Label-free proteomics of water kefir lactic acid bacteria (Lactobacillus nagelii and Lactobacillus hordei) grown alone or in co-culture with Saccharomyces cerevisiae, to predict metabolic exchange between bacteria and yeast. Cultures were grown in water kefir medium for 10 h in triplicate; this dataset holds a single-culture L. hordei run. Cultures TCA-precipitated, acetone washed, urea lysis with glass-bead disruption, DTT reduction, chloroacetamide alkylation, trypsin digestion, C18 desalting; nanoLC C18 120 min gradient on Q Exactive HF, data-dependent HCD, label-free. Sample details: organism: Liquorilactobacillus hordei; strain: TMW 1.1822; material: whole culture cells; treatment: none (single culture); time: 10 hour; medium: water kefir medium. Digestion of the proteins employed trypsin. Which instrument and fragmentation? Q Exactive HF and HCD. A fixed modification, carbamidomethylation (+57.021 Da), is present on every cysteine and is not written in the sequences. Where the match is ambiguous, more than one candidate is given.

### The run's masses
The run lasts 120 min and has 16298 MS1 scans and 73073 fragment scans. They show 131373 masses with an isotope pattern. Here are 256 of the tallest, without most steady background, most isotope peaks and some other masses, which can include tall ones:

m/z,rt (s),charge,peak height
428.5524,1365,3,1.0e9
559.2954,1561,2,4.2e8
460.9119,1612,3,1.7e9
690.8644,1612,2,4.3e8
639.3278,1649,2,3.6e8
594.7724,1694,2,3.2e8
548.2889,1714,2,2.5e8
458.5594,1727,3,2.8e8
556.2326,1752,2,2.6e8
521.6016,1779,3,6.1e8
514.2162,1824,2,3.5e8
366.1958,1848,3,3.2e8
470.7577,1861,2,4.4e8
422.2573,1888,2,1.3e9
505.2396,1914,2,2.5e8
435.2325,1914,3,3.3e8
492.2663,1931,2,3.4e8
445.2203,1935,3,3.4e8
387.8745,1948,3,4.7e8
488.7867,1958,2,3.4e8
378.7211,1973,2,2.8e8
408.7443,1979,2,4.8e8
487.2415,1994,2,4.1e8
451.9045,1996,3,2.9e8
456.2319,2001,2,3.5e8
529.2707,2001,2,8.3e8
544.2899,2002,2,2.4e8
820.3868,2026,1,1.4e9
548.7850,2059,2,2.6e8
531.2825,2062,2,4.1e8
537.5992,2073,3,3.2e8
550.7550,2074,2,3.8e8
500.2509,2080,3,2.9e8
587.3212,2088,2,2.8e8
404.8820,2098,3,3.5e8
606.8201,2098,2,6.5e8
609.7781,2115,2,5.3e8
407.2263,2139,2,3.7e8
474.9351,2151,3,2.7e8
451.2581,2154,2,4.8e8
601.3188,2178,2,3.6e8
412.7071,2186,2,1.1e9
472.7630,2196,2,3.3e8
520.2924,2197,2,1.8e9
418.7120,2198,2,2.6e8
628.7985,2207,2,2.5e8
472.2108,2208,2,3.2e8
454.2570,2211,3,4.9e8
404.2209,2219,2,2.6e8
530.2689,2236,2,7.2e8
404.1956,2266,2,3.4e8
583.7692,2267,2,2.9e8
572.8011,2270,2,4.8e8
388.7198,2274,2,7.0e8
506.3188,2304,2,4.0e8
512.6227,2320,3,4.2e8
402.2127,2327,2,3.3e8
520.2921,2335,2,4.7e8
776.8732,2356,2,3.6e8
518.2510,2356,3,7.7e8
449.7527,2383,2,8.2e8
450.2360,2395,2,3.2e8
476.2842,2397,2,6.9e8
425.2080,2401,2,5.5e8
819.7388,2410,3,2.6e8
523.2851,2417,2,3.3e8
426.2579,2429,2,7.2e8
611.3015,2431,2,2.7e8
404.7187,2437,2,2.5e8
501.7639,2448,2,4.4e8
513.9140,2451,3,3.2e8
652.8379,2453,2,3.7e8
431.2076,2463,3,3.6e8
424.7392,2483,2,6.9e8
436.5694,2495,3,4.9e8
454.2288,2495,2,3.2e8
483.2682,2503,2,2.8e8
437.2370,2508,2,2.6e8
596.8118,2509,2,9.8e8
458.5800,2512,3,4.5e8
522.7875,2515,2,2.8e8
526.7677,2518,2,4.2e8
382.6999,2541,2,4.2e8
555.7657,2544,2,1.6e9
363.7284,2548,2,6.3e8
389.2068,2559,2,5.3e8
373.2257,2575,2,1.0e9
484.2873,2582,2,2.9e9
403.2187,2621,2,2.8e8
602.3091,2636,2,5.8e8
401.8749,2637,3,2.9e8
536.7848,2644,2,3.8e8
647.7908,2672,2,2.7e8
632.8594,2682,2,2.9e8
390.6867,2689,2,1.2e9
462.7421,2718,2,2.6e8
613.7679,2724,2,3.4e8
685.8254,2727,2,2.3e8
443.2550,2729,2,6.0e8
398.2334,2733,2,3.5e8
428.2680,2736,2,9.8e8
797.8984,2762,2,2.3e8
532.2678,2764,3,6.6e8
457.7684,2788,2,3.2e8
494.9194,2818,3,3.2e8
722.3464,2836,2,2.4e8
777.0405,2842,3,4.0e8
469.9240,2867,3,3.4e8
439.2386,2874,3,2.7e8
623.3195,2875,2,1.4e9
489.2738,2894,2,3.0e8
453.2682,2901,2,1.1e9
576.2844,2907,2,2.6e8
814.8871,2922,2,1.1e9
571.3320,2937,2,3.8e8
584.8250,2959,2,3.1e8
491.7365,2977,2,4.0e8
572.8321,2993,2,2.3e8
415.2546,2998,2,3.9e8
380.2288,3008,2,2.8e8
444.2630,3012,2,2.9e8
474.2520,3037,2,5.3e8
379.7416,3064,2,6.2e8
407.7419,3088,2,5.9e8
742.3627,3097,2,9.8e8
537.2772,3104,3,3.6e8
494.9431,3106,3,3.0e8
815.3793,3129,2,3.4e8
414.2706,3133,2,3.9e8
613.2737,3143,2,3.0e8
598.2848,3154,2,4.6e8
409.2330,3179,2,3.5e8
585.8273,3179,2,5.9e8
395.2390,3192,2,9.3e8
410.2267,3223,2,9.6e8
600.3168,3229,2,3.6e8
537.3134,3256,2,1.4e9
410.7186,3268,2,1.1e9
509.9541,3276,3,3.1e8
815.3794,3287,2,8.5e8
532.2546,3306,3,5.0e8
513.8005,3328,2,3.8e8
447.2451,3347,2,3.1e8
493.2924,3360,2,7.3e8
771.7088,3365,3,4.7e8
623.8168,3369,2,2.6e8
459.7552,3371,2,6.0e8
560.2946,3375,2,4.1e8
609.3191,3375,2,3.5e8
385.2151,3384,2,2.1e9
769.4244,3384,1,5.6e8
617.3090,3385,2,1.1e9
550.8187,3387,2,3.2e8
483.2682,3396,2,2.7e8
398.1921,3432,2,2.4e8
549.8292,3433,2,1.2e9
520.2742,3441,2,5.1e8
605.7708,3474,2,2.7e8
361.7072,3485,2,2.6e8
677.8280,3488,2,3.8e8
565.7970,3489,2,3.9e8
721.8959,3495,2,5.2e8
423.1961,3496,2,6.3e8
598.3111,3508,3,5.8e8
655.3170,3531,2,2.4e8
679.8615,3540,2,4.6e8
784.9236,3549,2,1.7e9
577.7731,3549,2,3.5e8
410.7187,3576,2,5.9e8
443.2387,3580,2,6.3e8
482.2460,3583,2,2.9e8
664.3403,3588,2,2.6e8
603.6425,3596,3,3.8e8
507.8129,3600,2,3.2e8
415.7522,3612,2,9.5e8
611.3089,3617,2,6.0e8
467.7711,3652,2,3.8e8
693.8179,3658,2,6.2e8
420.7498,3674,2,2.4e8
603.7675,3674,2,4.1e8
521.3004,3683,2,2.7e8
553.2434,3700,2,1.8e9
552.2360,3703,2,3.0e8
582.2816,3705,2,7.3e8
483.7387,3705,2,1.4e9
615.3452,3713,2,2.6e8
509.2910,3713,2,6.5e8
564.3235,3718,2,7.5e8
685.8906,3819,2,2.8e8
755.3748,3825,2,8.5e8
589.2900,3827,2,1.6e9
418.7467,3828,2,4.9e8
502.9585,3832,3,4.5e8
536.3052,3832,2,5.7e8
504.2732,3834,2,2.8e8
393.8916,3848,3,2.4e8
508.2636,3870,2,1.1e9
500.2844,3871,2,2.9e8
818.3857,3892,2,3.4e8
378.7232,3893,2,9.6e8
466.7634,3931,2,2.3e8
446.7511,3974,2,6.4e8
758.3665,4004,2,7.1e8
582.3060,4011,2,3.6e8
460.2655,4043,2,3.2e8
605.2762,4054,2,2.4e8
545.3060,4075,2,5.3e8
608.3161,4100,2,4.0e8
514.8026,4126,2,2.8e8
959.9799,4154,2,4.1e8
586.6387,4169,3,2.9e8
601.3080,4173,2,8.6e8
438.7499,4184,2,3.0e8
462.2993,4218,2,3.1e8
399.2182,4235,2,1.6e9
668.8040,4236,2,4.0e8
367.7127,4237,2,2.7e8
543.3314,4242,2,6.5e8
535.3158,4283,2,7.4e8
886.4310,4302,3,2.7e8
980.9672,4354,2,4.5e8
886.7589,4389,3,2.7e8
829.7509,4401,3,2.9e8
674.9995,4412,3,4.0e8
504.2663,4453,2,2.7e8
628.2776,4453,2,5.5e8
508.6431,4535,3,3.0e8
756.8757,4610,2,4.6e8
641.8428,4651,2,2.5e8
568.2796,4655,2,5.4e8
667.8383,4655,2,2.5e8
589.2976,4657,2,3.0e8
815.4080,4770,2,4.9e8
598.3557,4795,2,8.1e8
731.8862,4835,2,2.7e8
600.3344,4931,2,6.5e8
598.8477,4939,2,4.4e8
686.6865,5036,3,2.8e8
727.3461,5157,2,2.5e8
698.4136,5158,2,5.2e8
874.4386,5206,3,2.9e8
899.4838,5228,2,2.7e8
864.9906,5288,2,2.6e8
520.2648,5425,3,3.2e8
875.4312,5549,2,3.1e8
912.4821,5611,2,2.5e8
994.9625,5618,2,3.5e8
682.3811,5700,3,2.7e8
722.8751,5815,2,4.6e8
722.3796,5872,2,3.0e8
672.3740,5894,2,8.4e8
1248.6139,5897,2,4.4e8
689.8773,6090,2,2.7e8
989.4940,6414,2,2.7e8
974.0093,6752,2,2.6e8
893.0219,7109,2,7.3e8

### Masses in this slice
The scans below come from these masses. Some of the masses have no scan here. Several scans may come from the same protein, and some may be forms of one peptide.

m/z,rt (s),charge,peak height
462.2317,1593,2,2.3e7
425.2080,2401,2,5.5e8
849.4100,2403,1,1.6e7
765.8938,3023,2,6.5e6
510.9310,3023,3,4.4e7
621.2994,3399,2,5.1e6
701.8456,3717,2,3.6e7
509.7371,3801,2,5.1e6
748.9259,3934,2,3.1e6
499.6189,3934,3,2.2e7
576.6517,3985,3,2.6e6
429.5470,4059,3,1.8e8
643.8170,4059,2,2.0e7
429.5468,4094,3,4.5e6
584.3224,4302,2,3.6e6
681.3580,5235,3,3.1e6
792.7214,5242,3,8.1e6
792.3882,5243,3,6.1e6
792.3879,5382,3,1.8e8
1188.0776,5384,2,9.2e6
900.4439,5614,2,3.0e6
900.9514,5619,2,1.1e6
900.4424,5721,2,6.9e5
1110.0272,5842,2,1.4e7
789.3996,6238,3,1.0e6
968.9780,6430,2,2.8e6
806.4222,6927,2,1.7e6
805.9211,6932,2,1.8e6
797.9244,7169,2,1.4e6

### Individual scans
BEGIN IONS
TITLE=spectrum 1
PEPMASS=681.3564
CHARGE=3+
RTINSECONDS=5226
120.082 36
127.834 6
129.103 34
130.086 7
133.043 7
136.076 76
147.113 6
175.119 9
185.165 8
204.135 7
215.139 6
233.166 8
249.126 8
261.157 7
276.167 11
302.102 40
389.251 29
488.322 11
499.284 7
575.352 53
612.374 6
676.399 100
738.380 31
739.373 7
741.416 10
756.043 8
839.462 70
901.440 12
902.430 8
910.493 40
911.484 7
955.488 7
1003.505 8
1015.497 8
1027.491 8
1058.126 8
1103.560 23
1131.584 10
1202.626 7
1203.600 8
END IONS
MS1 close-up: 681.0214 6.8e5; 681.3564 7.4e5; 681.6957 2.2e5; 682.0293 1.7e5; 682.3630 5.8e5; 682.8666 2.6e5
Annotation: {"y6": 676.399, "immonium Y": 136.076, "y7": 839.462, "y5": 575.352, "y8": 910.493, "immonium F": 120.082, "y3": 389.251, "y4": 488.322, "y2": 276.167, "b7": 741.416, "b10": 1131.584, "y1": 175.119, "b9": 1003.505, "y17-H2O²⁺": 955.488, "b5": 499.284, "internal-LT": 215.139, "b6": 612.374}
Proposed peptide: LKEAGIEFDQAYTSVLTR at M+1
Reliability: strong, 95%
From: 2,3-bisphosphoglycerate-dependent phosphoglycerate mutase (gpmA, A0A3S6QQX4, Liquorilactobacillus hordei)

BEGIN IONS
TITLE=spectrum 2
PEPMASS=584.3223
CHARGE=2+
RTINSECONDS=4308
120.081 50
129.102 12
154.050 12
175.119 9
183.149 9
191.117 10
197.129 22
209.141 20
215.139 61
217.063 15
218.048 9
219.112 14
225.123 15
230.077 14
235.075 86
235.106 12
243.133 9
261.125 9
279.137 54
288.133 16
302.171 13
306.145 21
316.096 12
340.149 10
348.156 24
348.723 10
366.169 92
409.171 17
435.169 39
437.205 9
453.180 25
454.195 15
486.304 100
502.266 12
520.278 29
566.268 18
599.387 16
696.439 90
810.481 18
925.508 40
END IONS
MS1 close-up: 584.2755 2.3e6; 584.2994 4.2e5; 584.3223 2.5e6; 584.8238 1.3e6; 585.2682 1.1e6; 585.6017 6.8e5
Annotation: {"y4": 486.304, "y6": 696.439, "a2": 215.139, "y8": 925.508, "y7": 810.481, "y5": 599.387, "b2-H2O": 225.123, "b4-H2O": 454.195, "y6²⁺": 348.723, "b3-H2O": 340.149, "y1": 175.119, "b2": 243.133}
Proposed peptide: EIDNPLPLTR
Reliability: very strong, 99%
From: Glyoxalase (BSQ49_10685, A0A3Q8CZ90, Liquorilactobacillus hordei)

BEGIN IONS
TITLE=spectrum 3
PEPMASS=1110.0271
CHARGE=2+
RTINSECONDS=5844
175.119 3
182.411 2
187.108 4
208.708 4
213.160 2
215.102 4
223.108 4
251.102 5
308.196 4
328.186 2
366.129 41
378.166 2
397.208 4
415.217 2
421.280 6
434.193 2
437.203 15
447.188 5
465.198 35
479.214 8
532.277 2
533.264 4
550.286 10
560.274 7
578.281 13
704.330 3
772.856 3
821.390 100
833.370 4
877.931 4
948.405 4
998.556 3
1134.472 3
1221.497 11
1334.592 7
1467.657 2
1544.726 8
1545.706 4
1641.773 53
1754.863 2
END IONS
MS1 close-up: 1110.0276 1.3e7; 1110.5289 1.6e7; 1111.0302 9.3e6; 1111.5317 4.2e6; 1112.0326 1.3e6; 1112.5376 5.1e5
Annotation: {"y16²⁺": 821.390, "y16": 1641.773, "b3": 366.129, "b4": 465.198, "a4": 437.203, "b5": 578.281, "y12": 1221.497, "a5": 550.286, "y15": 1544.726, "y5": 560.274, "y13": 1334.592, "internal-LPPL": 421.280, "b2": 251.102, "b4-H2O": 447.188, "y8": 833.370, "internal-LPP": 308.196, "internal-DV": 215.102, "internal-DV-CO": 187.108, "y9": 948.405, "y17²⁺": 877.931, "a2": 223.108, "y11": 1134.472, "y15²⁺": 772.856, "b9": 998.556, "y7": 704.330, "y1": 175.119, "internal-VL": 213.160, "internal-YDV": 378.166, "y17": 1754.863, "internal-DVL": 328.186}
Proposed peptide: SYDVLPPLLSADDEGSAAQDR
Reliability: very strong, 99%
From: 2,3-bisphosphoglycerate-dependent phosphoglycerate mutase (gpmA, A0A3S6QQX4, Liquorilactobacillus hordei)

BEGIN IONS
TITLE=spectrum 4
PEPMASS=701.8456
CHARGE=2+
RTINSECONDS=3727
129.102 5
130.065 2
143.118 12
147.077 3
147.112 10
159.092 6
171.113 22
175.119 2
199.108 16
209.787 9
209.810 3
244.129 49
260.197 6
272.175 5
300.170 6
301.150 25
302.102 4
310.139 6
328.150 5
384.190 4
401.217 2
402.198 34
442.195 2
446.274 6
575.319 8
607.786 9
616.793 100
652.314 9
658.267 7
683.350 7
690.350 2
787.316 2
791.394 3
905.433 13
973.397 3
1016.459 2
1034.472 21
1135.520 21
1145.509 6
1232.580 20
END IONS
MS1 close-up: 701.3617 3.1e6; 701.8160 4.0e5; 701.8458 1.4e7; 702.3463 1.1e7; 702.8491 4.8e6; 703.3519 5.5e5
Annotation: {"y10²⁺": 616.793, "b2": 171.113, "y9": 1135.520, "y8": 1034.472, "y10": 1232.580, "internal-PT": 199.108, "y7": 905.433, "a2": 143.118, "y1": 147.112, "y10-H2O²⁺": 607.786, "y11²⁺": 652.314, "y4": 575.319, "internal-PTENTD": 658.267, "y3": 446.274, "immonium W": 159.092, "internal-WI": 300.170, "y2": 260.197, "internal-PTE-H2O": 310.139, "internal-PTE": 328.150, "y1-H2O": 129.102, "internal-WI-CO": 272.175, "y6": 791.394, "internal-PTEN": 442.195, "y5": 690.350, "y8-H2O": 1016.459}
Proposed peptide: VAPTENTDEWIK
Reliability: very strong, 99%
From: HTH cro/C1-type domain-containing protein (BSQ49_07535, A0A3Q8CM58, Liquorilactobacillus hordei)

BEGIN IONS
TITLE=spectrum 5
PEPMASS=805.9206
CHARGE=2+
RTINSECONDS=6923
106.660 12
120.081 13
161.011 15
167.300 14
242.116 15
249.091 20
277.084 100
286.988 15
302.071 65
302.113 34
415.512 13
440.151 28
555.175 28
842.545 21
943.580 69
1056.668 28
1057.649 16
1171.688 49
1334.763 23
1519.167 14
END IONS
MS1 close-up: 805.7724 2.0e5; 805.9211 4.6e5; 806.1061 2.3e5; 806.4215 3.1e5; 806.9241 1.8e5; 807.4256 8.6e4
Annotation: {"b2": 277.084, "y9": 943.580, "y11": 1171.688, "b3": 440.151, "y10": 1056.668, "b4": 555.175, "y12": 1334.763, "y8": 842.545, "a2": 249.091}
Proposed peptide: M(+15.99)EYDLTDAILLGLK
Reliability: strong, 90%
From: HTH cro/C1-type domain-containing protein (BSQ49_07535, A0A3Q8CM58, Liquorilactobacillus hordei)

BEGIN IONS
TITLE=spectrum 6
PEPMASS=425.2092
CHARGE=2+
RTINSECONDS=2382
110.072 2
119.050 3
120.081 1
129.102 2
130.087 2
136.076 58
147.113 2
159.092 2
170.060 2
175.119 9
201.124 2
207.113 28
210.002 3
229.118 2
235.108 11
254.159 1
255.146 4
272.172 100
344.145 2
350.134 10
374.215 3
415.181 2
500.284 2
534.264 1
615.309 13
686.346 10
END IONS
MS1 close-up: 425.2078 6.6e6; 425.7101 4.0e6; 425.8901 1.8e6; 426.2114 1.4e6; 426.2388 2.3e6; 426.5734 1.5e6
Annotation: {"y2": 272.172, "immonium Y": 136.076, "a2": 207.113, "y5": 615.309, "b2": 235.108, "y6": 686.346, "b3": 350.134, "y1": 175.119, "y2-NH3": 255.146, "internal-DLD": 344.145, "internal-DL-CO": 201.124, "internal-DL": 229.118, "y4": 500.284, "internal-ADLD": 415.181, "y2-H2O": 254.159}
Proposed peptide: YADLDPR
Reliability: very strong, 99%
From: 2,3-bisphosphoglycerate-dependent phosphoglycerate mutase (gpmA, A0A3S6QQX4, Liquorilactobacillus hordei)

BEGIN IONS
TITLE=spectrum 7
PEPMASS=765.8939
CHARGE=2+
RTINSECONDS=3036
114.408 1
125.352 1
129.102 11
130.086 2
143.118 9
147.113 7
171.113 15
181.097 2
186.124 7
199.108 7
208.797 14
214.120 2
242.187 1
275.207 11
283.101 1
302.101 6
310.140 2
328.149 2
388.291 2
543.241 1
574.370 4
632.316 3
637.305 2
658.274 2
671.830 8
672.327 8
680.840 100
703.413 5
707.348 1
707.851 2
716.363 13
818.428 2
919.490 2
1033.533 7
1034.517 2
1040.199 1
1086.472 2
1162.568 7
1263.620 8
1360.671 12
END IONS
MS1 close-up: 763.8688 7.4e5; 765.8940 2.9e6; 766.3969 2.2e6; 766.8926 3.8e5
Compared with scan 4, the neutral mass is about 128.10 Da heavier. The peaks in common include scan 4's b2 and y1. Moved by the same mass: scan 4's y2 to 388.291 (y3 here), y3 to 574.370 (y4 here), y4 to 703.413 (y5 here), y6 to 919.490 (y7 here), y7 to 1033.533 (y8 here).
Annotation: {"y11²⁺": 680.840, "b2": 171.113, "y12²⁺": 716.363, "y11": 1360.671, "y1-H2O": 129.102, "y2": 275.207, "a2": 143.118, "y11-NH3²⁺": 672.327, "y10": 1263.620, "y11-H2O²⁺": 671.830, "y1": 147.113, "y8": 1033.533, "y9": 1162.568, "internal-PT": 199.108, "y5": 703.413, "y4": 574.370, "y10²⁺": 632.316, "internal-PTE-H2O": 310.140, "y1-NH3": 130.086, "y7": 919.490, "internal-PT-H2O": 181.097, "internal-PTE": 328.149, "y3": 388.291, "y12-NH3²⁺": 707.851, "internal-PTENT": 543.241, "y12-H2O²⁺": 707.348, "internal-IK": 242.187}
Proposed peptide: VAPTENTDEWIKK
Reliability: very strong, 99%
From: HTH cro/C1-type domain-containing protein (BSQ49_07535, A0A3Q8CM58, Liquorilactobacillus hordei)

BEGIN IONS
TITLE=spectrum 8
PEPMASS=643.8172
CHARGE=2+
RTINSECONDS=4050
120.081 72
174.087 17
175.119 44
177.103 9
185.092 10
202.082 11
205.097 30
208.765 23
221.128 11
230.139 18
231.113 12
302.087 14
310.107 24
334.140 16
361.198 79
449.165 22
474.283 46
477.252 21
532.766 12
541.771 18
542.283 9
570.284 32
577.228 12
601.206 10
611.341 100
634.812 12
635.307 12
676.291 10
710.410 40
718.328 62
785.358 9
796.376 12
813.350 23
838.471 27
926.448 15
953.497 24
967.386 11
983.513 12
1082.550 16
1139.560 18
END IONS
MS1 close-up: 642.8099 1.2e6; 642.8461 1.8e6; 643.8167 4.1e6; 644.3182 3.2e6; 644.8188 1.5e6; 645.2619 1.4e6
Annotation: {"y4": 611.341, "y2": 361.198, "immonium F": 120.081, "y3": 474.283, "y1": 175.119, "y5": 710.410, "y9²⁺": 570.284, "b2": 205.097, "y6": 838.471, "y7": 953.497, "b7": 813.350, "b4": 449.165, "y7²⁺": 477.252, "y8²⁺": 541.771, "y9": 1139.560, "b3": 334.140, "y8": 1082.550, "y8-H2O²⁺": 532.766, "prec-NH3²⁺": 635.307, "prec-H2O²⁺": 634.812, "b5": 577.228, "b6": 676.291, "a7": 785.358, "a2": 177.103}
Proposed peptide: FGEDQVHIWR
Reliability: very strong, 99%
From: 2,3-bisphosphoglycerate-dependent phosphoglycerate mutase (gpmA, A0A3S6QQX4, Liquorilactobacillus hordei)

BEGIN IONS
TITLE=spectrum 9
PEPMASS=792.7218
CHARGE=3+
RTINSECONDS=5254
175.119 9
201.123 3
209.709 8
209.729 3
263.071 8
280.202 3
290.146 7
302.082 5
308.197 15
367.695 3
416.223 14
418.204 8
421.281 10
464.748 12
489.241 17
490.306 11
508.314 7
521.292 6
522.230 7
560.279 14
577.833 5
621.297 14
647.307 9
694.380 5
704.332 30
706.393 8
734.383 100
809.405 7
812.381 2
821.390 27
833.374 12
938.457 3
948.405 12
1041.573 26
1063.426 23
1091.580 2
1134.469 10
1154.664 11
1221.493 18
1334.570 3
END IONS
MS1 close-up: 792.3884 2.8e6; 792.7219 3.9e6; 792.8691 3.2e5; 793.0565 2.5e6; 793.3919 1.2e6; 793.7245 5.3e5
Annotation: {"b6": 734.383, "y7": 704.332, "y16²⁺": 821.390, "b9": 1041.573, "y10": 1063.426, "y12": 1221.493, "y4": 489.241, "internal-LPP": 308.197, "b7²⁺": 416.223, "b5": 621.297, "y5": 560.279, "b8²⁺": 464.748, "y8": 833.374, "y9": 948.405, "b10": 1154.664, "y11": 1134.469, "internal-LPPL": 421.281, "y6": 647.307, "y1": 175.119, "y3": 418.204, "b4": 522.230, "y2": 290.146, "internal-PPLLS": 508.314, "b9²⁺": 521.292, "b10²⁺": 577.833, "b6²⁺": 367.695, "y13": 1334.570, "internal-LS": 201.123, "y16-H2O²⁺": 812.381}
Proposed peptide: RSYDVLPPLLSADDEGSAAQDR at M+1
Reliability: very strong, 99%
From: 2,3-bisphosphoglycerate-dependent phosphoglycerate mutase (gpmA, A0A3S6QQX4, Liquorilactobacillus hordei)

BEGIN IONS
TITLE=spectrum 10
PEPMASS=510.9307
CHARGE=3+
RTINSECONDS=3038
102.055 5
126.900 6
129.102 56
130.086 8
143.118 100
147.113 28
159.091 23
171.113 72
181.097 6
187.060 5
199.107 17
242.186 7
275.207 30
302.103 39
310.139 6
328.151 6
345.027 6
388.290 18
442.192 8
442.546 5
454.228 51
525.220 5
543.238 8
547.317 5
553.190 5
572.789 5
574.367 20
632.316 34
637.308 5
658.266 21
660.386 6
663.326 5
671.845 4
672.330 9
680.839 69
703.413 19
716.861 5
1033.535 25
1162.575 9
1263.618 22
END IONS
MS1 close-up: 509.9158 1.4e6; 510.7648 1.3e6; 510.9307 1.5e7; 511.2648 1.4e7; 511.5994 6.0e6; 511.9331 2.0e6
Same neutral mass as scan 7, in a different charge state and at about the same time. Recurring here: that scan's y3, y4, y5, y8, y9, y10, y10²⁺ and y11²⁺.
Annotation: {"a2": 143.118, "b2": 171.113, "y11²⁺": 680.839, "y1-H2O": 129.102, "y11³⁺": 454.228, "y10²⁺": 632.316, "y2": 275.207, "y1": 147.113, "y8": 1033.535, "immonium W": 159.091, "y10": 1263.618, "internal-PTENTD": 658.266, "y4": 574.367, "y5": 703.413, "y3": 388.290, "internal-PT": 199.107, "y9": 1162.575, "y11-NH3²⁺": 672.330, "internal-PTEN": 442.192, "internal-PTENT": 543.238, "y1-NH3": 130.086, "internal-IK": 242.186, "internal-PTE-H2O": 310.139, "internal-PT-H2O": 181.097, "internal-PTE": 328.151, "y9-H2O²⁺": 572.789, "immonium E": 102.055}
Proposed peptide: VAPTENTDEWIKK
Reliability: very strong, 99%
From: HTH cro/C1-type domain-containing protein (BSQ49_07535, A0A3Q8CM58, Liquorilactobacillus hordei)

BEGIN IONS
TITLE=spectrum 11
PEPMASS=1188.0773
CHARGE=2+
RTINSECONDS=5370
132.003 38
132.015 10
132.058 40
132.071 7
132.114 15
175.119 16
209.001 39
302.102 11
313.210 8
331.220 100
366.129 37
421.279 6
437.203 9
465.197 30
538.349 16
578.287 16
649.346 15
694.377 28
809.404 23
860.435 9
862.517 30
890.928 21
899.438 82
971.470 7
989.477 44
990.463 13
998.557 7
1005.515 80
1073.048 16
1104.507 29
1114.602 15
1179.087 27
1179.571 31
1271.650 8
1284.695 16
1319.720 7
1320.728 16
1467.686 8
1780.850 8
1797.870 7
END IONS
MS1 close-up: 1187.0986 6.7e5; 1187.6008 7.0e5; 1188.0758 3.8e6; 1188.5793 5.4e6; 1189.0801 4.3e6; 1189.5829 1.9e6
Compared with scan 3, the neutral mass is about 156.10 Da heavier. The peaks in common include scan 3's b3, b4, b5, b9 and y1. Shifted by that mass, divided by the ion's charge: that scan's y7 to 860.435 (y8 here), y8 to 989.477 (y9 here), y9 to 1104.507 (y10 here), y16 to 1797.870 (y17 here), y16²⁺ to 899.438 (y17²⁺ here).
Annotation: {"y2": 331.220, "y17²⁺": 899.438, "y19²⁺": 1005.515, "y9": 989.477, "b3": 366.129, "prec-NH3²⁺": 1179.571, "b4": 465.197, "y10": 1104.507, "y17-NH3²⁺": 890.928, "b5": 578.287, "y1": 175.119, "y8": 860.435, "a4": 437.203, "b12": 1271.650, "y2-H2O": 313.210, "y17-NH3": 1780.850, "y9-H2O": 971.470, "y17": 1797.870, "b9": 998.557, "internal-LPPL": 421.279}
Proposed peptide: SYDVLPPLLSADDEGSAAQDRR
Reliability: strong, 90%
From: 2,3-bisphosphoglycerate-dependent phosphoglycerate mutase (gpmA, A0A3S6QQX4, Liquorilactobacillus hordei)

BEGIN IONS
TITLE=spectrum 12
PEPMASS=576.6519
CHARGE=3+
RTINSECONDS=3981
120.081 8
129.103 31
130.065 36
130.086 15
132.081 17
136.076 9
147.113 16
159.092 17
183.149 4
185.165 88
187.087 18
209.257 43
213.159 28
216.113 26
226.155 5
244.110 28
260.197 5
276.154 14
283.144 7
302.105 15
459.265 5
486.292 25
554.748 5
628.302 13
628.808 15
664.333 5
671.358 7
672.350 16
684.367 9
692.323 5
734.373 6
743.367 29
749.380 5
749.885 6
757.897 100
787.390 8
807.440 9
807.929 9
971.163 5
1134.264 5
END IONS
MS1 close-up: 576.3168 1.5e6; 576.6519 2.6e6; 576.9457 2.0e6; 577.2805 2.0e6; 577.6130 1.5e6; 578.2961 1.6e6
Annotation: {"y12²⁺": 757.897, "a2": 185.165, "y1-H2O": 129.103, "b2": 213.159, "immonium W": 159.092, "y1": 147.113, "y1-NH3": 130.086, "y13²⁺": 807.440, "y11²⁺": 684.367, "immonium F": 120.081, "y5-H2O": 671.358, "y12-NH3²⁺ M+1": 749.885, "b12²⁺": 734.373, "y2": 260.197, "y12-NH3²⁺": 749.380}
Proposed peptide: LVFIRHGQSEWNLK at M+1
Reliability: strong, 90%
From: 2,3-bisphosphoglycerate-dependent phosphoglycerate mutase (gpmA, A0A3S6QQX4, Liquorilactobacillus hordei)

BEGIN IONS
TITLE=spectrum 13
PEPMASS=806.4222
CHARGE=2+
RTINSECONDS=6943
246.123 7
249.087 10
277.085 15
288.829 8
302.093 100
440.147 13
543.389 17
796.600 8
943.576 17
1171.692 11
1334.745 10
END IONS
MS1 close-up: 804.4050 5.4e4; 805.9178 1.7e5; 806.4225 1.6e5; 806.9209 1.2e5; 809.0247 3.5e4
Annotation: {"y5": 543.389, "y9": 943.576, "b2": 277.085, "b3": 440.147, "y11": 1171.692, "y12": 1334.745, "a2": 249.087}
Proposed peptide: M(+15.99)EYDLTDAILLGLK at M+1
Reliability: strong, 90%
From: HTH cro/C1-type domain-containing protein (BSQ49_07535, A0A3Q8CM58, Liquorilactobacillus hordei)

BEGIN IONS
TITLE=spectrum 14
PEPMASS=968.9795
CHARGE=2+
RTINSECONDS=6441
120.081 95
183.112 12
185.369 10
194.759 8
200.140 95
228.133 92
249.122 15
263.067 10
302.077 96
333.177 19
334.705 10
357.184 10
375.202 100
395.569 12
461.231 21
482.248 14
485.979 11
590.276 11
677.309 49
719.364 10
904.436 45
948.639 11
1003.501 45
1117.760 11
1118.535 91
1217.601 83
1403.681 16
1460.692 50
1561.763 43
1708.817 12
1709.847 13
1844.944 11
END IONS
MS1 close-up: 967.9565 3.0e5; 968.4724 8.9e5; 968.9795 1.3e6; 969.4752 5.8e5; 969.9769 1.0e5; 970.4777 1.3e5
Annotation: {"b3": 375.202, "immonium F": 120.081, "a2": 200.140, "b2": 228.133, "y10": 1118.535, "y11": 1217.601, "y13": 1460.692, "y6": 677.309, "y9": 1003.501, "y8": 904.436, "y14": 1561.763, "y4": 461.231, "y3": 333.177, "y12": 1403.681, "internal-FT": 249.122, "y15": 1708.817, "y5": 590.276}
Proposed peptide: NLFTGWVDVNLSEQGEK at M+1
Reliability: very strong, 99%
From: 2,3-bisphosphoglycerate-dependent phosphoglycerate mutase (gpmA, A0A3S6QQX4, Liquorilactobacillus hordei)

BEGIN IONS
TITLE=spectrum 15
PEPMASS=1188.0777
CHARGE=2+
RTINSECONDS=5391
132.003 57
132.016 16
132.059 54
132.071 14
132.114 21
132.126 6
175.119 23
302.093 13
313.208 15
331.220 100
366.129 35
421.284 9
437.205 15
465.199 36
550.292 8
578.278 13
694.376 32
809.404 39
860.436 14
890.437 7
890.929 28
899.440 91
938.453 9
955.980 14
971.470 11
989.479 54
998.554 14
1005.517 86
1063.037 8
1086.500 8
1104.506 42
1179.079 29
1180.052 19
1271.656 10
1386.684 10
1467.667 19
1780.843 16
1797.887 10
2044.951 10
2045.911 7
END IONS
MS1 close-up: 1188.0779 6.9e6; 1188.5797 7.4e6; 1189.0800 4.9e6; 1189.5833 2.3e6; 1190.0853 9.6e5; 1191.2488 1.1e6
The same precursor as scan 11 and at about the same time. Recurring here: that scan's y1, y2, y8, y9, y10, y17, y17²⁺ and y19²⁺.
Annotation: {"y2": 331.220, "y17²⁺": 899.440, "y19²⁺": 1005.517, "y9": 989.479, "y10": 1104.506, "b4": 465.199, "b3": 366.129, "prec-H2O²⁺": 1179.079, "y17-NH3²⁺": 890.929, "y1": 175.119, "y17-NH3": 1780.843, "y2-H2O": 313.208, "a4": 437.205, "b9": 998.554, "y8": 860.436, "y18²⁺": 955.980, "b5": 578.278, "y9-H2O": 971.470, "b20": 2044.951, "b12": 1271.656, "y17": 1797.887, "b13": 1386.684, "internal-LPPL": 421.284, "y10-H2O": 1086.500, "y20²⁺": 1063.037, "a5": 550.292, "y17-H2O²⁺": 890.437}
Proposed peptide: SYDVLPPLLSADDEGSAAQDRR
Reliability: strong, 90%
From: 2,3-bisphosphoglycerate-dependent phosphoglycerate mutase (gpmA, A0A3S6QQX4, Liquorilactobacillus hordei)

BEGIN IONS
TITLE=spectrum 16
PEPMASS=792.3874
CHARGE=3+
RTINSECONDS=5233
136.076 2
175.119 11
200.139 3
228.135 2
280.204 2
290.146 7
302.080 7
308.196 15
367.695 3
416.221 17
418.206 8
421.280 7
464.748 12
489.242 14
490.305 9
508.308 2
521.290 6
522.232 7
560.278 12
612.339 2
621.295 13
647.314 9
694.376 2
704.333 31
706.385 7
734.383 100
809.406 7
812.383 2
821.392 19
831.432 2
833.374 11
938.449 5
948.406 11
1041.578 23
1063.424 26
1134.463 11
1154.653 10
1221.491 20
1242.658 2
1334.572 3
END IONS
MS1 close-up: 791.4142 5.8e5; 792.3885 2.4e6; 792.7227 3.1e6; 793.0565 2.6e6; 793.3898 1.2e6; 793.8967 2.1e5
Against scan 3, this peptide measures about 156.10 Da heavier. Shared peaks include scan 3's y5, y7, y8, y9, y11, y12, y13 and y16²⁺. Shifted by that mass: scan 3's b3 to 522.232 (b4 here), b4 to 621.295 (b5 here), b5 to 734.383 (b6 here), b9 to 1154.653 (b10 here).
Annotation: {"b6": 734.383, "y7": 704.333, "y10": 1063.424, "b9": 1041.578, "y12": 1221.491, "y16²⁺": 821.392, "b7²⁺": 416.221, "internal-LPP": 308.196, "y4": 489.242, "b5": 621.295, "y5": 560.278, "b8²⁺": 464.748, "y9": 948.406, "y11": 1134.463, "y8": 833.374, "y1": 175.119, "b10": 1154.653, "y6": 647.314, "y3": 418.206, "a6": 706.385, "internal-LPPL": 421.280, "b4": 522.232, "y2": 290.146, "b9²⁺": 521.290, "y13": 1334.572, "b6²⁺": 367.695, "b7": 831.432, "b11-H2O²⁺": 612.339, "y16-H2O²⁺": 812.383, "immonium Y": 136.076}
Proposed peptide: RSYDVLPPLLSADDEGSAAQDR
Reliability: very strong, 99%
From: 2,3-bisphosphoglycerate-dependent phosphoglycerate mutase (gpmA, A0A3S6QQX4, Liquorilactobacillus hordei)

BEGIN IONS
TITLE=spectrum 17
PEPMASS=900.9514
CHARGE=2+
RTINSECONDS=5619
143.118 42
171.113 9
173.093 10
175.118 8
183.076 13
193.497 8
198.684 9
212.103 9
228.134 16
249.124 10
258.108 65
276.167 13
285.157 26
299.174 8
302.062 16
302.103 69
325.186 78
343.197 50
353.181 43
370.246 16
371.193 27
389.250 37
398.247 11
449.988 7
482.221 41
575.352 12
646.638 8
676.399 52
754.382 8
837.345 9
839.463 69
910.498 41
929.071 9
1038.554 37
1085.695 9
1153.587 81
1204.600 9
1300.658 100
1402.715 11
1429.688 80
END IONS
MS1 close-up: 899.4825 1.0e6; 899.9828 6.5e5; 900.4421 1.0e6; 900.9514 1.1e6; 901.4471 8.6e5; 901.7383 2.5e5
Annotation: {"y11": 1300.658, "y10": 1153.587, "y12": 1429.688, "y7": 839.463, "b3": 258.108, "y6": 676.399, "a4": 343.197, "b4-H2O": 353.181, "internal-GI-CO": 143.118, "y8": 910.498, "b5-H2O": 482.221, "y3": 389.250, "y9": 1038.554, "b4": 371.193, "y2": 276.167, "b2-H2O": 183.076, "y5": 575.352, "a2": 173.093, "internal-GI": 171.113, "y1": 175.118}
Proposed peptide: EAGIEFDQAYTSVLTR at M+1
Reliability: moderate, 80%
From: 2,3-bisphosphoglycerate-dependent phosphoglycerate mutase (gpmA, A0A3S6QQX4, Liquorilactobacillus hordei), if the peptide is right

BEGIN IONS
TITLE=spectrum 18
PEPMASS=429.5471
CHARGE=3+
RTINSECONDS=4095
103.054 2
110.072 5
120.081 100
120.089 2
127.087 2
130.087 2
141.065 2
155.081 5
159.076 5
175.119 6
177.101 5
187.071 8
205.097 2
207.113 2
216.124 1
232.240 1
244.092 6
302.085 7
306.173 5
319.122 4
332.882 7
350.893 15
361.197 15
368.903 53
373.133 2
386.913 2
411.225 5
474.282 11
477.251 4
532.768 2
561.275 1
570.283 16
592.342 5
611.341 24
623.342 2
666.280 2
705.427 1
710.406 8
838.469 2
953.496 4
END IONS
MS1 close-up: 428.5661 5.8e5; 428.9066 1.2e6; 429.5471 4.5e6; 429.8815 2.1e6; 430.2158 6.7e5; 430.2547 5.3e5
The same neutral mass as scan 8, in a different charge state. Recurring here: that scan's y2, y3, y4, y5, y6, y7, y7²⁺ and y9²⁺.
Annotation: {"immonium F": 120.081, "y4": 611.341, "y9²⁺": 570.283, "y2": 361.197, "y3": 474.282, "internal-GE": 187.071, "y5": 710.406, "y1": 175.119, "internal-DQ": 244.092, "a2": 177.101, "y4²⁺": 306.173, "y6-NH3²⁺": 411.225, "internal-GE-CO": 159.076, "immonium H": 110.072, "y7²⁺": 477.251, "y7": 953.496, "y6": 838.469, "b2": 205.097, "y8-H2O²⁺": 532.768, "internal-EDQ": 373.133, "y9-H2O²⁺": 561.275}
Proposed peptide: FGEDQVHIWR
Reliability: very strong, 99%
From: 2,3-bisphosphoglycerate-dependent phosphoglycerate mutase (gpmA, A0A3S6QQX4, Liquorilactobacillus hordei)

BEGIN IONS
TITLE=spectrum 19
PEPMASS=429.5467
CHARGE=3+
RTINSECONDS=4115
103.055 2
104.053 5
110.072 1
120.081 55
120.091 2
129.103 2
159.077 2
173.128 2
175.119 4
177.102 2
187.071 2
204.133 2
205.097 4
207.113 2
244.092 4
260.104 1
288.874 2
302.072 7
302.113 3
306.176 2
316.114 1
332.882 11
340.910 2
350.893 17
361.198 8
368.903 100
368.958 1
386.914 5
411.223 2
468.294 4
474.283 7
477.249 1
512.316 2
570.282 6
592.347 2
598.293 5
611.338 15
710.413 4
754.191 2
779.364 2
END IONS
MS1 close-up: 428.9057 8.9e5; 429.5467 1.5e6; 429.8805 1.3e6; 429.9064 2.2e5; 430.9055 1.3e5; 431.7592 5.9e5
The same precursor as scan 18 and at about the same time. Shared peaks include scan 18's y1, y2, y3, y4, y4²⁺, y5, y7²⁺ and y9²⁺.
Annotation: {"immonium F": 120.081, "y4": 611.338, "y2": 361.198, "y3": 474.283, "y9²⁺": 570.282, "y5": 710.413, "y1": 175.119, "b2": 205.097, "a2": 177.102, "y6-NH3²⁺": 411.223, "y4²⁺": 306.176, "y7²⁺": 477.249, "immonium H": 110.072}
Proposed peptide: FGEDQVHIWR
Reliability: very strong, 99%
From: 2,3-bisphosphoglycerate-dependent phosphoglycerate mutase (gpmA, A0A3S6QQX4, Liquorilactobacillus hordei)

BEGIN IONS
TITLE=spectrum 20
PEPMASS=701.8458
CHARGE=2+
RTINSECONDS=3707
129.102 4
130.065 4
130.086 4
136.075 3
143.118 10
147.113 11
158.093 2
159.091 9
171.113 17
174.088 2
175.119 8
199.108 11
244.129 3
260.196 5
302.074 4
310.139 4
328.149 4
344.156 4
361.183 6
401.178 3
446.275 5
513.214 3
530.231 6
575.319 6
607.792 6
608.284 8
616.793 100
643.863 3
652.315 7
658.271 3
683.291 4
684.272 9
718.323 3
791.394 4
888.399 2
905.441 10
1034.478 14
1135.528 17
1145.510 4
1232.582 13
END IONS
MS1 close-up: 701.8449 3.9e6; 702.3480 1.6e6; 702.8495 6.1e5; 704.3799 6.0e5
Same precursor as scan 4 and at about the same time. Shared peaks include scan 4's y4, y6, y7, y8, y9, y10, y10²⁺ and y11²⁺.
Annotation: {"y10²⁺": 616.793, "b2": 171.113, "y9": 1135.528, "y8": 1034.478, "y10": 1232.582, "y1": 147.113, "internal-PT": 199.108, "y7": 905.441, "a2": 143.118, "immonium W": 159.091, "y10-NH3²⁺": 608.284, "y11²⁺": 652.315, "y10-H2O²⁺": 607.792, "y4": 575.319, "y2": 260.196, "y3": 446.275, "internal-PTE": 328.149, "y6": 791.394, "internal-PTE-H2O": 310.139, "y1-NH3": 130.086, "y1-H2O": 129.102, "internal-PTENTD": 658.271}
Proposed peptide: VAPTENTDEWIK
Reliability: very strong, 99%
From: HTH cro/C1-type domain-containing protein (BSQ49_07535, A0A3Q8CM58, Liquorilactobacillus hordei)

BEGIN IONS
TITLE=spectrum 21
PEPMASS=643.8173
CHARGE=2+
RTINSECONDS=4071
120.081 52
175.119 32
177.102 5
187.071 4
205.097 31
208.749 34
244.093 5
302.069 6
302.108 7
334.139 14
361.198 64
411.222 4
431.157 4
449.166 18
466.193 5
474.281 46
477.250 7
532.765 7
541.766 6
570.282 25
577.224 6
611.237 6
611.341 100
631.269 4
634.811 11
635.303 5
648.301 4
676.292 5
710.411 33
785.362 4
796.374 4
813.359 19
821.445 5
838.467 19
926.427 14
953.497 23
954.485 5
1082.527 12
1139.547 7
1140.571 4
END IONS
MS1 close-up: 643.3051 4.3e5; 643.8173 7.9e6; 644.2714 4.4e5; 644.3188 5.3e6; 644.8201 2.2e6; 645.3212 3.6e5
Same precursor as scan 8 and at about the same time. The peaks in common include scan 8's y5, y6, y7, y7²⁺, y8, y8²⁺, y9 and y9²⁺.
Annotation: {"y4": 611.341, "y2": 361.198, "immonium F": 120.081, "y3": 474.281, "y5": 710.411, "y1": 175.119, "b2": 205.097, "y9²⁺": 570.282, "y7": 953.497, "b7": 813.359, "y6": 838.467, "b4": 449.166, "b3": 334.139, "b8": 926.427, "y8": 1082.527, "prec-H2O²⁺": 634.811, "y9": 1139.547, "y7²⁺": 477.250, "y8-H2O²⁺": 532.765, "y8²⁺": 541.766, "b5": 577.224, "prec-NH3²⁺": 635.303, "internal-DQ": 244.093, "b6": 676.292, "y6-NH3": 821.445, "a2": 177.102, "b4-H2O": 431.157, "y6-NH3²⁺": 411.222, "a7": 785.362, "internal-GE": 187.071, "a6": 648.301}
Proposed peptide: FGEDQVHIWR
Reliability: very strong, 99%
From: 2,3-bisphosphoglycerate-dependent phosphoglycerate mutase (gpmA, A0A3S6QQX4, Liquorilactobacillus hordei)

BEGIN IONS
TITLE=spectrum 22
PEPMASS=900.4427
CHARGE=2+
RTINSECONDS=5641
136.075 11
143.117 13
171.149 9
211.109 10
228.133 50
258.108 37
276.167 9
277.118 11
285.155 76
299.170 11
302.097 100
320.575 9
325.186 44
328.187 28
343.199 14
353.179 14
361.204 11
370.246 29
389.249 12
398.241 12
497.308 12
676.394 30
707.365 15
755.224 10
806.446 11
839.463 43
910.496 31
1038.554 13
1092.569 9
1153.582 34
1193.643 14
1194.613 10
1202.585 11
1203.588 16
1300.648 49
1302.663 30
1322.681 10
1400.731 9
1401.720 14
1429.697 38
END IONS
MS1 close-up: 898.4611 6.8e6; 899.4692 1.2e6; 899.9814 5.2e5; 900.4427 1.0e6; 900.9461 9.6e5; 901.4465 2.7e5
Annotation: {"y11": 1300.648, "y7": 839.463, "y12": 1429.697, "b3": 258.108, "y10": 1153.582, "y8": 910.496, "y6": 676.394, "b4-H2O": 353.179, "y9": 1038.554, "y3": 389.249, "immonium Y": 136.075, "y2": 276.167}
Proposed peptide: EAGIEFDQAYTSVLTR
Reliability: very strong, 99%
From: 2,3-bisphosphoglycerate-dependent phosphoglycerate mutase (gpmA, A0A3S6QQX4, Liquorilactobacillus hordei)
Probably mixed in: VQGIVVEQLDVDAADVK [z=2] - b2 228.133, b3 285.155, y3 361.204, b4 398.241, b5 497.308, y11 1202.585, y13 1400.731

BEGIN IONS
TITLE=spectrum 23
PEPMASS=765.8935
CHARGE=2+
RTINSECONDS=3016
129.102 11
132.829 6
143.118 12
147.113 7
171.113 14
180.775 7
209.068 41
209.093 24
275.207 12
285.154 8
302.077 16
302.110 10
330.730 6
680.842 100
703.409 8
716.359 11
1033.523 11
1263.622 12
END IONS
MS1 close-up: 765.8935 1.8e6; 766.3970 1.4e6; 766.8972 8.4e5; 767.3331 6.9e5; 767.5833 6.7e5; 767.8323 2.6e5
Same precursor as scan 7 and at about the same time. Recurring here: that scan's b2, y1, y2, y5, y8, y10, y11²⁺ and y12²⁺.
Annotation: {"y11²⁺": 680.842, "b2": 171.113, "y10": 1263.622, "a2": 143.118, "y2": 275.207, "y8": 1033.523, "y1-H2O": 129.102, "y12²⁺": 716.359, "y5": 703.409, "y1": 147.113}
Proposed peptide: VAPTENTDEWIKK
Reliability: very strong, 99%
From: HTH cro/C1-type domain-containing protein (BSQ49_07535, A0A3Q8CM58, Liquorilactobacillus hordei)

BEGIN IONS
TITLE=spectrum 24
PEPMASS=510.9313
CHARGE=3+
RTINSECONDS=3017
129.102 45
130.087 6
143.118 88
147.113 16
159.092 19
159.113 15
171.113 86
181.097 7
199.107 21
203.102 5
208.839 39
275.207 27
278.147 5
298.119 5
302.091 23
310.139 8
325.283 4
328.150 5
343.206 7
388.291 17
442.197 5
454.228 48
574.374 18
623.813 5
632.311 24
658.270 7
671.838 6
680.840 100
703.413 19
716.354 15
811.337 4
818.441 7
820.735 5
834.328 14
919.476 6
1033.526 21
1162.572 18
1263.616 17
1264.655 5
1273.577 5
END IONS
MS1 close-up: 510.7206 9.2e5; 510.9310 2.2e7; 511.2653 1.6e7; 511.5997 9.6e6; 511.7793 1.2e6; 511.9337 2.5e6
Same neutral mass as scan 23, at another charge and at about the same time. The peaks in common include that scan's b2, y1, y2, y5, y8, y10, y11²⁺ and y12²⁺.
Annotation: {"y11²⁺": 680.840, "a2": 143.118, "b2": 171.113, "y11³⁺": 454.228, "y1-H2O": 129.102, "y2": 275.207, "y10²⁺": 632.311, "y8": 1033.526, "internal-PT": 199.107, "y5": 703.413, "immonium W": 159.092, "y4": 574.374, "y9": 1162.572, "y10": 1263.616, "y3": 388.291, "y1": 147.113, "y12²⁺": 716.354, "internal-PTE-H2O": 310.139, "internal-PTENTD": 658.270, "y5-H2O²⁺": 343.206, "internal-PT-H2O": 181.097, "y6": 818.441, "y1-NH3": 130.087, "y7": 919.476, "y11-H2O²⁺": 671.838, "internal-PTE": 328.150, "b8-NH3": 811.337}
Proposed peptide: VAPTENTDEWIKK
Reliability: very strong, 99%
From: HTH cro/C1-type domain-containing protein (BSQ49_07535, A0A3Q8CM58, Liquorilactobacillus hordei)

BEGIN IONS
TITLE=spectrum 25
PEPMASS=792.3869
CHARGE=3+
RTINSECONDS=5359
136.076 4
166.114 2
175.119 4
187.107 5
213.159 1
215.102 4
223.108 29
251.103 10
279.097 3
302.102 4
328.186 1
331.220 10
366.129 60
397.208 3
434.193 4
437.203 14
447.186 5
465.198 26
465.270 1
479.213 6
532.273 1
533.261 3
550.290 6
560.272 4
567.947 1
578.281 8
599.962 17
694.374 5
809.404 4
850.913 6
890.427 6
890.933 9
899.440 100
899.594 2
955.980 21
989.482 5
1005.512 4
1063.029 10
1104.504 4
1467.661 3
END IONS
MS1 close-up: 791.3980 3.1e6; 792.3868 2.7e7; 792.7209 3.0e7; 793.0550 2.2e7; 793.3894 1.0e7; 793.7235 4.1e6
The same neutral mass as scan 11, at another charge and at about the same time. Shared peaks include scan 11's b4, b5, y1, y2, y9, y10, y17²⁺ and y19²⁺.
Annotation: {"y17²⁺": 899.440, "b3": 366.129, "a2": 223.108, "b4": 465.198, "y18²⁺": 955.980, "a4": 437.203, "y2": 331.220, "y20²⁺": 1063.029, "b2": 251.103, "y17-NH3²⁺": 890.933, "b5": 578.281, "a5": 550.290, "y17-H2O²⁺": 890.427, "y16²⁺": 850.913, "internal-DV-CO": 187.107, "b4-H2O": 447.186, "y9": 989.482, "y19²⁺": 1005.512, "internal-DV": 215.102, "y1": 175.119, "b5-H2O": 560.272, "immonium Y": 136.076, "y10": 1104.504, "internal-YD": 279.097, "y2²⁺": 166.114, "internal-VL": 213.159, "internal-DVL": 328.186}
Proposed peptide: SYDVLPPLLSADDEGSAAQDRR
Reliability: strong, 90%
From: 2,3-bisphosphoglycerate-dependent phosphoglycerate mutase (gpmA, A0A3S6QQX4, Liquorilactobacillus hordei)

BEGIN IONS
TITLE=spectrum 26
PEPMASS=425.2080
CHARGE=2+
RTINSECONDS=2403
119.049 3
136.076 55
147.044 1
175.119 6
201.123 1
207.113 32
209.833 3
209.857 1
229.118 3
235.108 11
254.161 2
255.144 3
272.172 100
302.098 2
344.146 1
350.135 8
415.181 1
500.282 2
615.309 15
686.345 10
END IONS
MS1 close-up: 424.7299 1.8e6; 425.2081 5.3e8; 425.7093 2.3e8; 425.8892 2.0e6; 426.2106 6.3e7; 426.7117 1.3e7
Same precursor as scan 6 and at about the same time. Shared peaks include that scan's b2, b3, y1, y2, y4, y5 and y6.
Annotation: {"y2": 272.172, "immonium Y": 136.076, "a2": 207.113, "y5": 615.309, "b2": 235.108, "y6": 686.345, "b3": 350.135, "y1": 175.119, "y2-NH3": 255.144, "internal-DL": 229.118, "y4": 500.282, "y2-H2O": 254.161, "internal-DLD": 344.146, "internal-DL-CO": 201.123, "internal-ADLD": 415.181}
Proposed peptide: YADLDPR
Reliability: very strong, 99%
From: 2,3-bisphosphoglycerate-dependent phosphoglycerate mutase (gpmA, A0A3S6QQX4, Liquorilactobacillus hordei)

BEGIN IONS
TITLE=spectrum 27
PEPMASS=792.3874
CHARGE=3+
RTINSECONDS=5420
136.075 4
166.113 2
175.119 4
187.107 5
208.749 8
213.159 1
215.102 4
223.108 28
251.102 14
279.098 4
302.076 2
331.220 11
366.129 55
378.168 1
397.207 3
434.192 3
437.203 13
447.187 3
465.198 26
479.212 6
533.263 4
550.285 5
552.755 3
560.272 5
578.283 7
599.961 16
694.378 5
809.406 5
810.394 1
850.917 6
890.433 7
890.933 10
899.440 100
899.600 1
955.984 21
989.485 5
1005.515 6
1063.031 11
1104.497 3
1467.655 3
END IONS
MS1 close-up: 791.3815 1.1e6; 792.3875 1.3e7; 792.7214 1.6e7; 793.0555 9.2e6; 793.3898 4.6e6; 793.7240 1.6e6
Same neutral mass as scan 11, in a different charge state. Recurring here: that scan's b4, b5, y1, y2, y9, y10, y17²⁺ and y19²⁺.
Annotation: {"y17²⁺": 899.440, "b3": 366.129, "a2": 223.108, "b4": 465.198, "y18²⁺": 955.984, "b2": 251.102, "a4": 437.203, "y20²⁺": 1063.031, "y2": 331.220, "y17-NH3²⁺": 890.933, "y17-H2O²⁺": 890.433, "b5": 578.283, "y16²⁺": 850.917, "y19²⁺": 1005.515, "y9": 989.485, "internal-DV-CO": 187.107, "a5": 550.285, "b5-H2O": 560.272, "internal-YD": 279.098, "y1": 175.119, "internal-DV": 215.102, "immonium Y": 136.075, "b4-H2O": 447.187, "y10": 1104.497, "y10²⁺": 552.755, "y2²⁺": 166.113, "internal-VL": 213.159, "internal-YDV": 378.168}
Proposed peptide: SYDVLPPLLSADDEGSAAQDRR
Reliability: strong, 90%
From: 2,3-bisphosphoglycerate-dependent phosphoglycerate mutase (gpmA, A0A3S6QQX4, Liquorilactobacillus hordei)

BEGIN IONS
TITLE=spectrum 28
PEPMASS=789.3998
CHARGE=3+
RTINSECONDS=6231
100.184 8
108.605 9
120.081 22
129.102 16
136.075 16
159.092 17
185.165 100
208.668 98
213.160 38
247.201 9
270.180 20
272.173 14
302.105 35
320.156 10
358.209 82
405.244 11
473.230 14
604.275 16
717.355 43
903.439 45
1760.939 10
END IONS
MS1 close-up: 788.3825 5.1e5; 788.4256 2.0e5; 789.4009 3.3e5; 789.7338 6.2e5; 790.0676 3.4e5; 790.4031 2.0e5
Annotation: {"a2": 185.165, "y3": 358.209, "y7": 903.439, "y6": 717.355, "b2": 213.160, "immonium F": 120.081, "b3": 270.180, "immonium W": 159.092, "immonium Y": 136.075, "y1-H2O": 129.102, "y5": 604.275, "y4": 473.230}
Proposed peptide: VIGYVFDKDAAGNLWLMDPNK
Reliability: strong, 90%
From: Glyoxalase (BSQ49_10685, A0A3Q8CZ90, Liquorilactobacillus hordei)

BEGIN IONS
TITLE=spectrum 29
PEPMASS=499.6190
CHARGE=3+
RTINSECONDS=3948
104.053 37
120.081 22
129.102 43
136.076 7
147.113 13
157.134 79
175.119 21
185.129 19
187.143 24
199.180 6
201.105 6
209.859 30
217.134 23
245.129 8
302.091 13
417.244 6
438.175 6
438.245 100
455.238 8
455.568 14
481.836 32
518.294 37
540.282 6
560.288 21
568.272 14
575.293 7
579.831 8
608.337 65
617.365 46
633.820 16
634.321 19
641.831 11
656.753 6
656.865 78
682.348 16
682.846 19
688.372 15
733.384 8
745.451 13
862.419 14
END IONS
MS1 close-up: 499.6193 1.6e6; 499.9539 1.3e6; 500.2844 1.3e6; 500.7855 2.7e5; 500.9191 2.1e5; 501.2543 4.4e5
Annotation: {"y12³⁺": 438.245, "a2": 157.134, "y12²⁺": 656.865, "y11²⁺": 608.337, "y5": 617.365, "y4": 518.294, "y1": 175.119, "b2": 185.129, "internal-PGGENL": 568.272, "y6": 745.451, "y10²⁺": 579.831, "y3": 417.244}
Proposed peptide: AIPGGENLKVTLER
Reliability: very strong, 99%
From: 2,3-bisphosphoglycerate-dependent phosphoglycerate mutase (gpmA, A0A3S6QQX4, Liquorilactobacillus hordei)

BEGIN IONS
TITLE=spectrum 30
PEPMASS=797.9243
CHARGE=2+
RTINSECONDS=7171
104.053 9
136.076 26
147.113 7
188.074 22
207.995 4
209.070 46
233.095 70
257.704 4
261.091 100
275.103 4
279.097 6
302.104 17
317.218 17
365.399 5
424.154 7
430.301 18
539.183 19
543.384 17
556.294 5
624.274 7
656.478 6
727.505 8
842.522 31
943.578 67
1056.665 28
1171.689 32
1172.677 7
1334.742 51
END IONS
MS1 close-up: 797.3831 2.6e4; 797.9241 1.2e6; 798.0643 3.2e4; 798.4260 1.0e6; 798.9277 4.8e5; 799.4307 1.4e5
Relative to scan 5, this peptide measures about 15.99 Da lighter. Recurring here: scan 5's y9, y10, y11 and y12. Shifted by that mass: that scan's b2 to 261.091, b3 to 424.154, b4 to 539.183.
Annotation: {"b2": 261.091, "a2": 233.095, "y9": 943.578, "y12": 1334.742, "y11": 1171.689, "y8": 842.522, "y10": 1056.665, "immonium Y": 136.076, "b4": 539.183, "y4": 430.301, "y5": 543.384, "y3": 317.218, "immonium M": 104.053, "y7": 727.505, "b3": 424.154, "y1": 147.113, "internal-YD": 279.097, "y6": 656.478}
Proposed peptide: MEYDLTDAILLGLK
Reliability: very strong, 99%
From: HTH cro/C1-type domain-containing protein (BSQ49_07535, A0A3Q8CM58, Liquorilactobacillus hordei)

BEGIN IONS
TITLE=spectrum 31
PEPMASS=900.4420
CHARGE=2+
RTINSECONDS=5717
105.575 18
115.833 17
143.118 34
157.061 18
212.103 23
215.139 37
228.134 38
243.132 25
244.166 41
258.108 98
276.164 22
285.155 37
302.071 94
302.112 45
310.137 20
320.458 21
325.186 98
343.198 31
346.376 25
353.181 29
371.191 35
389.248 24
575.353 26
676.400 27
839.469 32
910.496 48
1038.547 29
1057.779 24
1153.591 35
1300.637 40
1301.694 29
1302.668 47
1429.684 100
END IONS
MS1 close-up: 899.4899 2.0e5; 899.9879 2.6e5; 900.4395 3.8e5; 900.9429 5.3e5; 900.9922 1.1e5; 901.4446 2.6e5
The same precursor as scan 22. Recurring here: that scan's y3, y6, y7, y8, y9, y10, y11 and y12.
Annotation: {"y12": 1429.684, "b3": 258.108, "y8": 910.496, "y11": 1300.637, "internal-LT": 215.139, "b4": 371.191, "y10": 1153.591, "y7": 839.469, "a4": 343.198, "b4-H2O": 353.181, "y9": 1038.547, "y6": 676.400, "y5": 575.353, "internal-IE": 243.132, "y3": 389.248, "y2": 276.164}
Proposed peptide: EAGIEFDQAYTSVLTR
Reliability: very strong, 99%
From: 2,3-bisphosphoglycerate-dependent phosphoglycerate mutase (gpmA, A0A3S6QQX4, Liquorilactobacillus hordei)

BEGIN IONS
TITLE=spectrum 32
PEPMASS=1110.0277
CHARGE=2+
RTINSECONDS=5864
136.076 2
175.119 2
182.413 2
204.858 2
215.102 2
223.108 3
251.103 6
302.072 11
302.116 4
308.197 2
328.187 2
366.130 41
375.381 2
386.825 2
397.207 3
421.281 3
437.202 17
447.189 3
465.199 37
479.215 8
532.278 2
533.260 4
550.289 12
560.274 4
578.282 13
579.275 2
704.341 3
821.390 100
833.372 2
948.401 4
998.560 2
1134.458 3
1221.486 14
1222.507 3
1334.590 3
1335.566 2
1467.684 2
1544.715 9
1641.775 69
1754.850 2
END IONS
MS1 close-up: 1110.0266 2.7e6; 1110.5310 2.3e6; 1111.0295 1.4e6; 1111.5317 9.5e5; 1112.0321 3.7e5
The same precursor as scan 3 and at about the same time. The peaks in common include scan 3's y9, y11, y12, y13, y15, y16, y16²⁺ and y17.
Annotation: {"y16²⁺": 821.390, "y16": 1641.775, "b3": 366.130, "b4": 465.199, "a4": 437.202, "y12": 1221.486, "b5": 578.282, "a5": 550.289, "y15": 1544.715, "b2": 251.103, "y9": 948.401, "y5": 560.274, "y13": 1334.590, "b4-H2O": 447.189, "y7": 704.341, "internal-LPPL": 421.281, "y11": 1134.458, "a2": 223.108, "y17": 1754.850, "b9": 998.560, "internal-DV": 215.102, "y8": 833.372, "internal-DVL": 328.187, "y1": 175.119, "internal-LPP": 308.197, "immonium Y": 136.076}
Proposed peptide: SYDVLPPLLSADDEGSAAQDR
Reliability: very strong, 99%
From: 2,3-bisphosphoglycerate-dependent phosphoglycerate mutase (gpmA, A0A3S6QQX4, Liquorilactobacillus hordei)

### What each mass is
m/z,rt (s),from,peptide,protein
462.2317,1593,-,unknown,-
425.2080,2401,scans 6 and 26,YADLDPR,gpmA
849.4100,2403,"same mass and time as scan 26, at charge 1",YADLDPR,gpmA
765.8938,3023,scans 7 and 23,VAPTENTDEWIKK,HTH cro/C1-type domain-containing protein (A0A3Q8CM58)
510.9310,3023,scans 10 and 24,VAPTENTDEWIKK,HTH cro/C1-type domain-containing protein (A0A3Q8CM58)
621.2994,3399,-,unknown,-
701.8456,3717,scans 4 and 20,VAPTENTDEWIK,HTH cro/C1-type domain-containing protein (A0A3Q8CM58)
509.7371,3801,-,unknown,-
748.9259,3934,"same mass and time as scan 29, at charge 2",AIPGGENLKVTLER,gpmA
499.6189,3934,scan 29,AIPGGENLKVTLER,gpmA
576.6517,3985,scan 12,LVFIRHGQSEWNLK at M+1,gpmA
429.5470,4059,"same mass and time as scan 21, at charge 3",FGEDQVHIWR,gpmA
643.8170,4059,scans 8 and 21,FGEDQVHIWR,gpmA
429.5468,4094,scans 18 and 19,FGEDQVHIWR,gpmA
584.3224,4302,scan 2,EIDNPLPLTR,Glyoxalase (A0A3Q8CZ90)
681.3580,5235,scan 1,LKEAGIEFDQAYTSVLTR at M+1,gpmA
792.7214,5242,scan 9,RSYDVLPPLLSADDEGSAAQDR at M+1,gpmA
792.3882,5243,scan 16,RSYDVLPPLLSADDEGSAAQDR,gpmA
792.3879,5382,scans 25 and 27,SYDVLPPLLSADDEGSAAQDRR,gpmA
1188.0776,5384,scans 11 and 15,SYDVLPPLLSADDEGSAAQDRR,gpmA
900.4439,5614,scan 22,EAGIEFDQAYTSVLTR,gpmA
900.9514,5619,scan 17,EAGIEFDQAYTSVLTR at M+1 (uncertain),"gpmA, if the peptide is right"
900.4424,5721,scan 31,EAGIEFDQAYTSVLTR,gpmA
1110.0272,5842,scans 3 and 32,SYDVLPPLLSADDEGSAAQDR,gpmA
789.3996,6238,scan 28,VIGYVFDKDAAGNLWLMDPNK,Glyoxalase (A0A3Q8CZ90)
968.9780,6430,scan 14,NLFTGWVDVNLSEQGEK at M+1,gpmA
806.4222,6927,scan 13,M(+15.99)EYDLTDAILLGLK at M+1,HTH cro/C1-type domain-containing protein (A0A3Q8CM58)
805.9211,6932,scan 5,M(+15.99)EYDLTDAILLGLK,HTH cro/C1-type domain-containing protein (A0A3Q8CM58)
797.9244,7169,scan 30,MEYDLTDAILLGLK,HTH cro/C1-type domain-containing protein (A0A3Q8CM58)

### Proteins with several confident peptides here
- Scans 1, 3, 6, 8, 9, 11, 12, 14, 15, 16, 18, 19, 21, 22, 25, 26, 27, 29, 31 and 32: 10 peptides of 2,3-bisphosphoglycerate-dependent phosphoglycerate mutase (gpmA, A0A3S6QQX4, Liquorilactobacillus hordei). These scans cover residues 4-34, 43-60 and 105-158 of its 228 residues. Scan 17 may belong here too.
- Scans 2 and 28: 2 peptides of Glyoxalase (BSQ49_10685, A0A3Q8CZ90, Liquorilactobacillus hordei). These scans cover residues 65-74 and 262-282 of its 292 residues.
- Scans 4, 5, 7, 10, 13, 20, 23, 24 and 30: 3 peptides of HTH cro/C1-type domain-containing protein (BSQ49_07535, A0A3Q8CM58, Liquorilactobacillus hordei). These scans cover residues 1-14 and 48-60 of its 69 residues.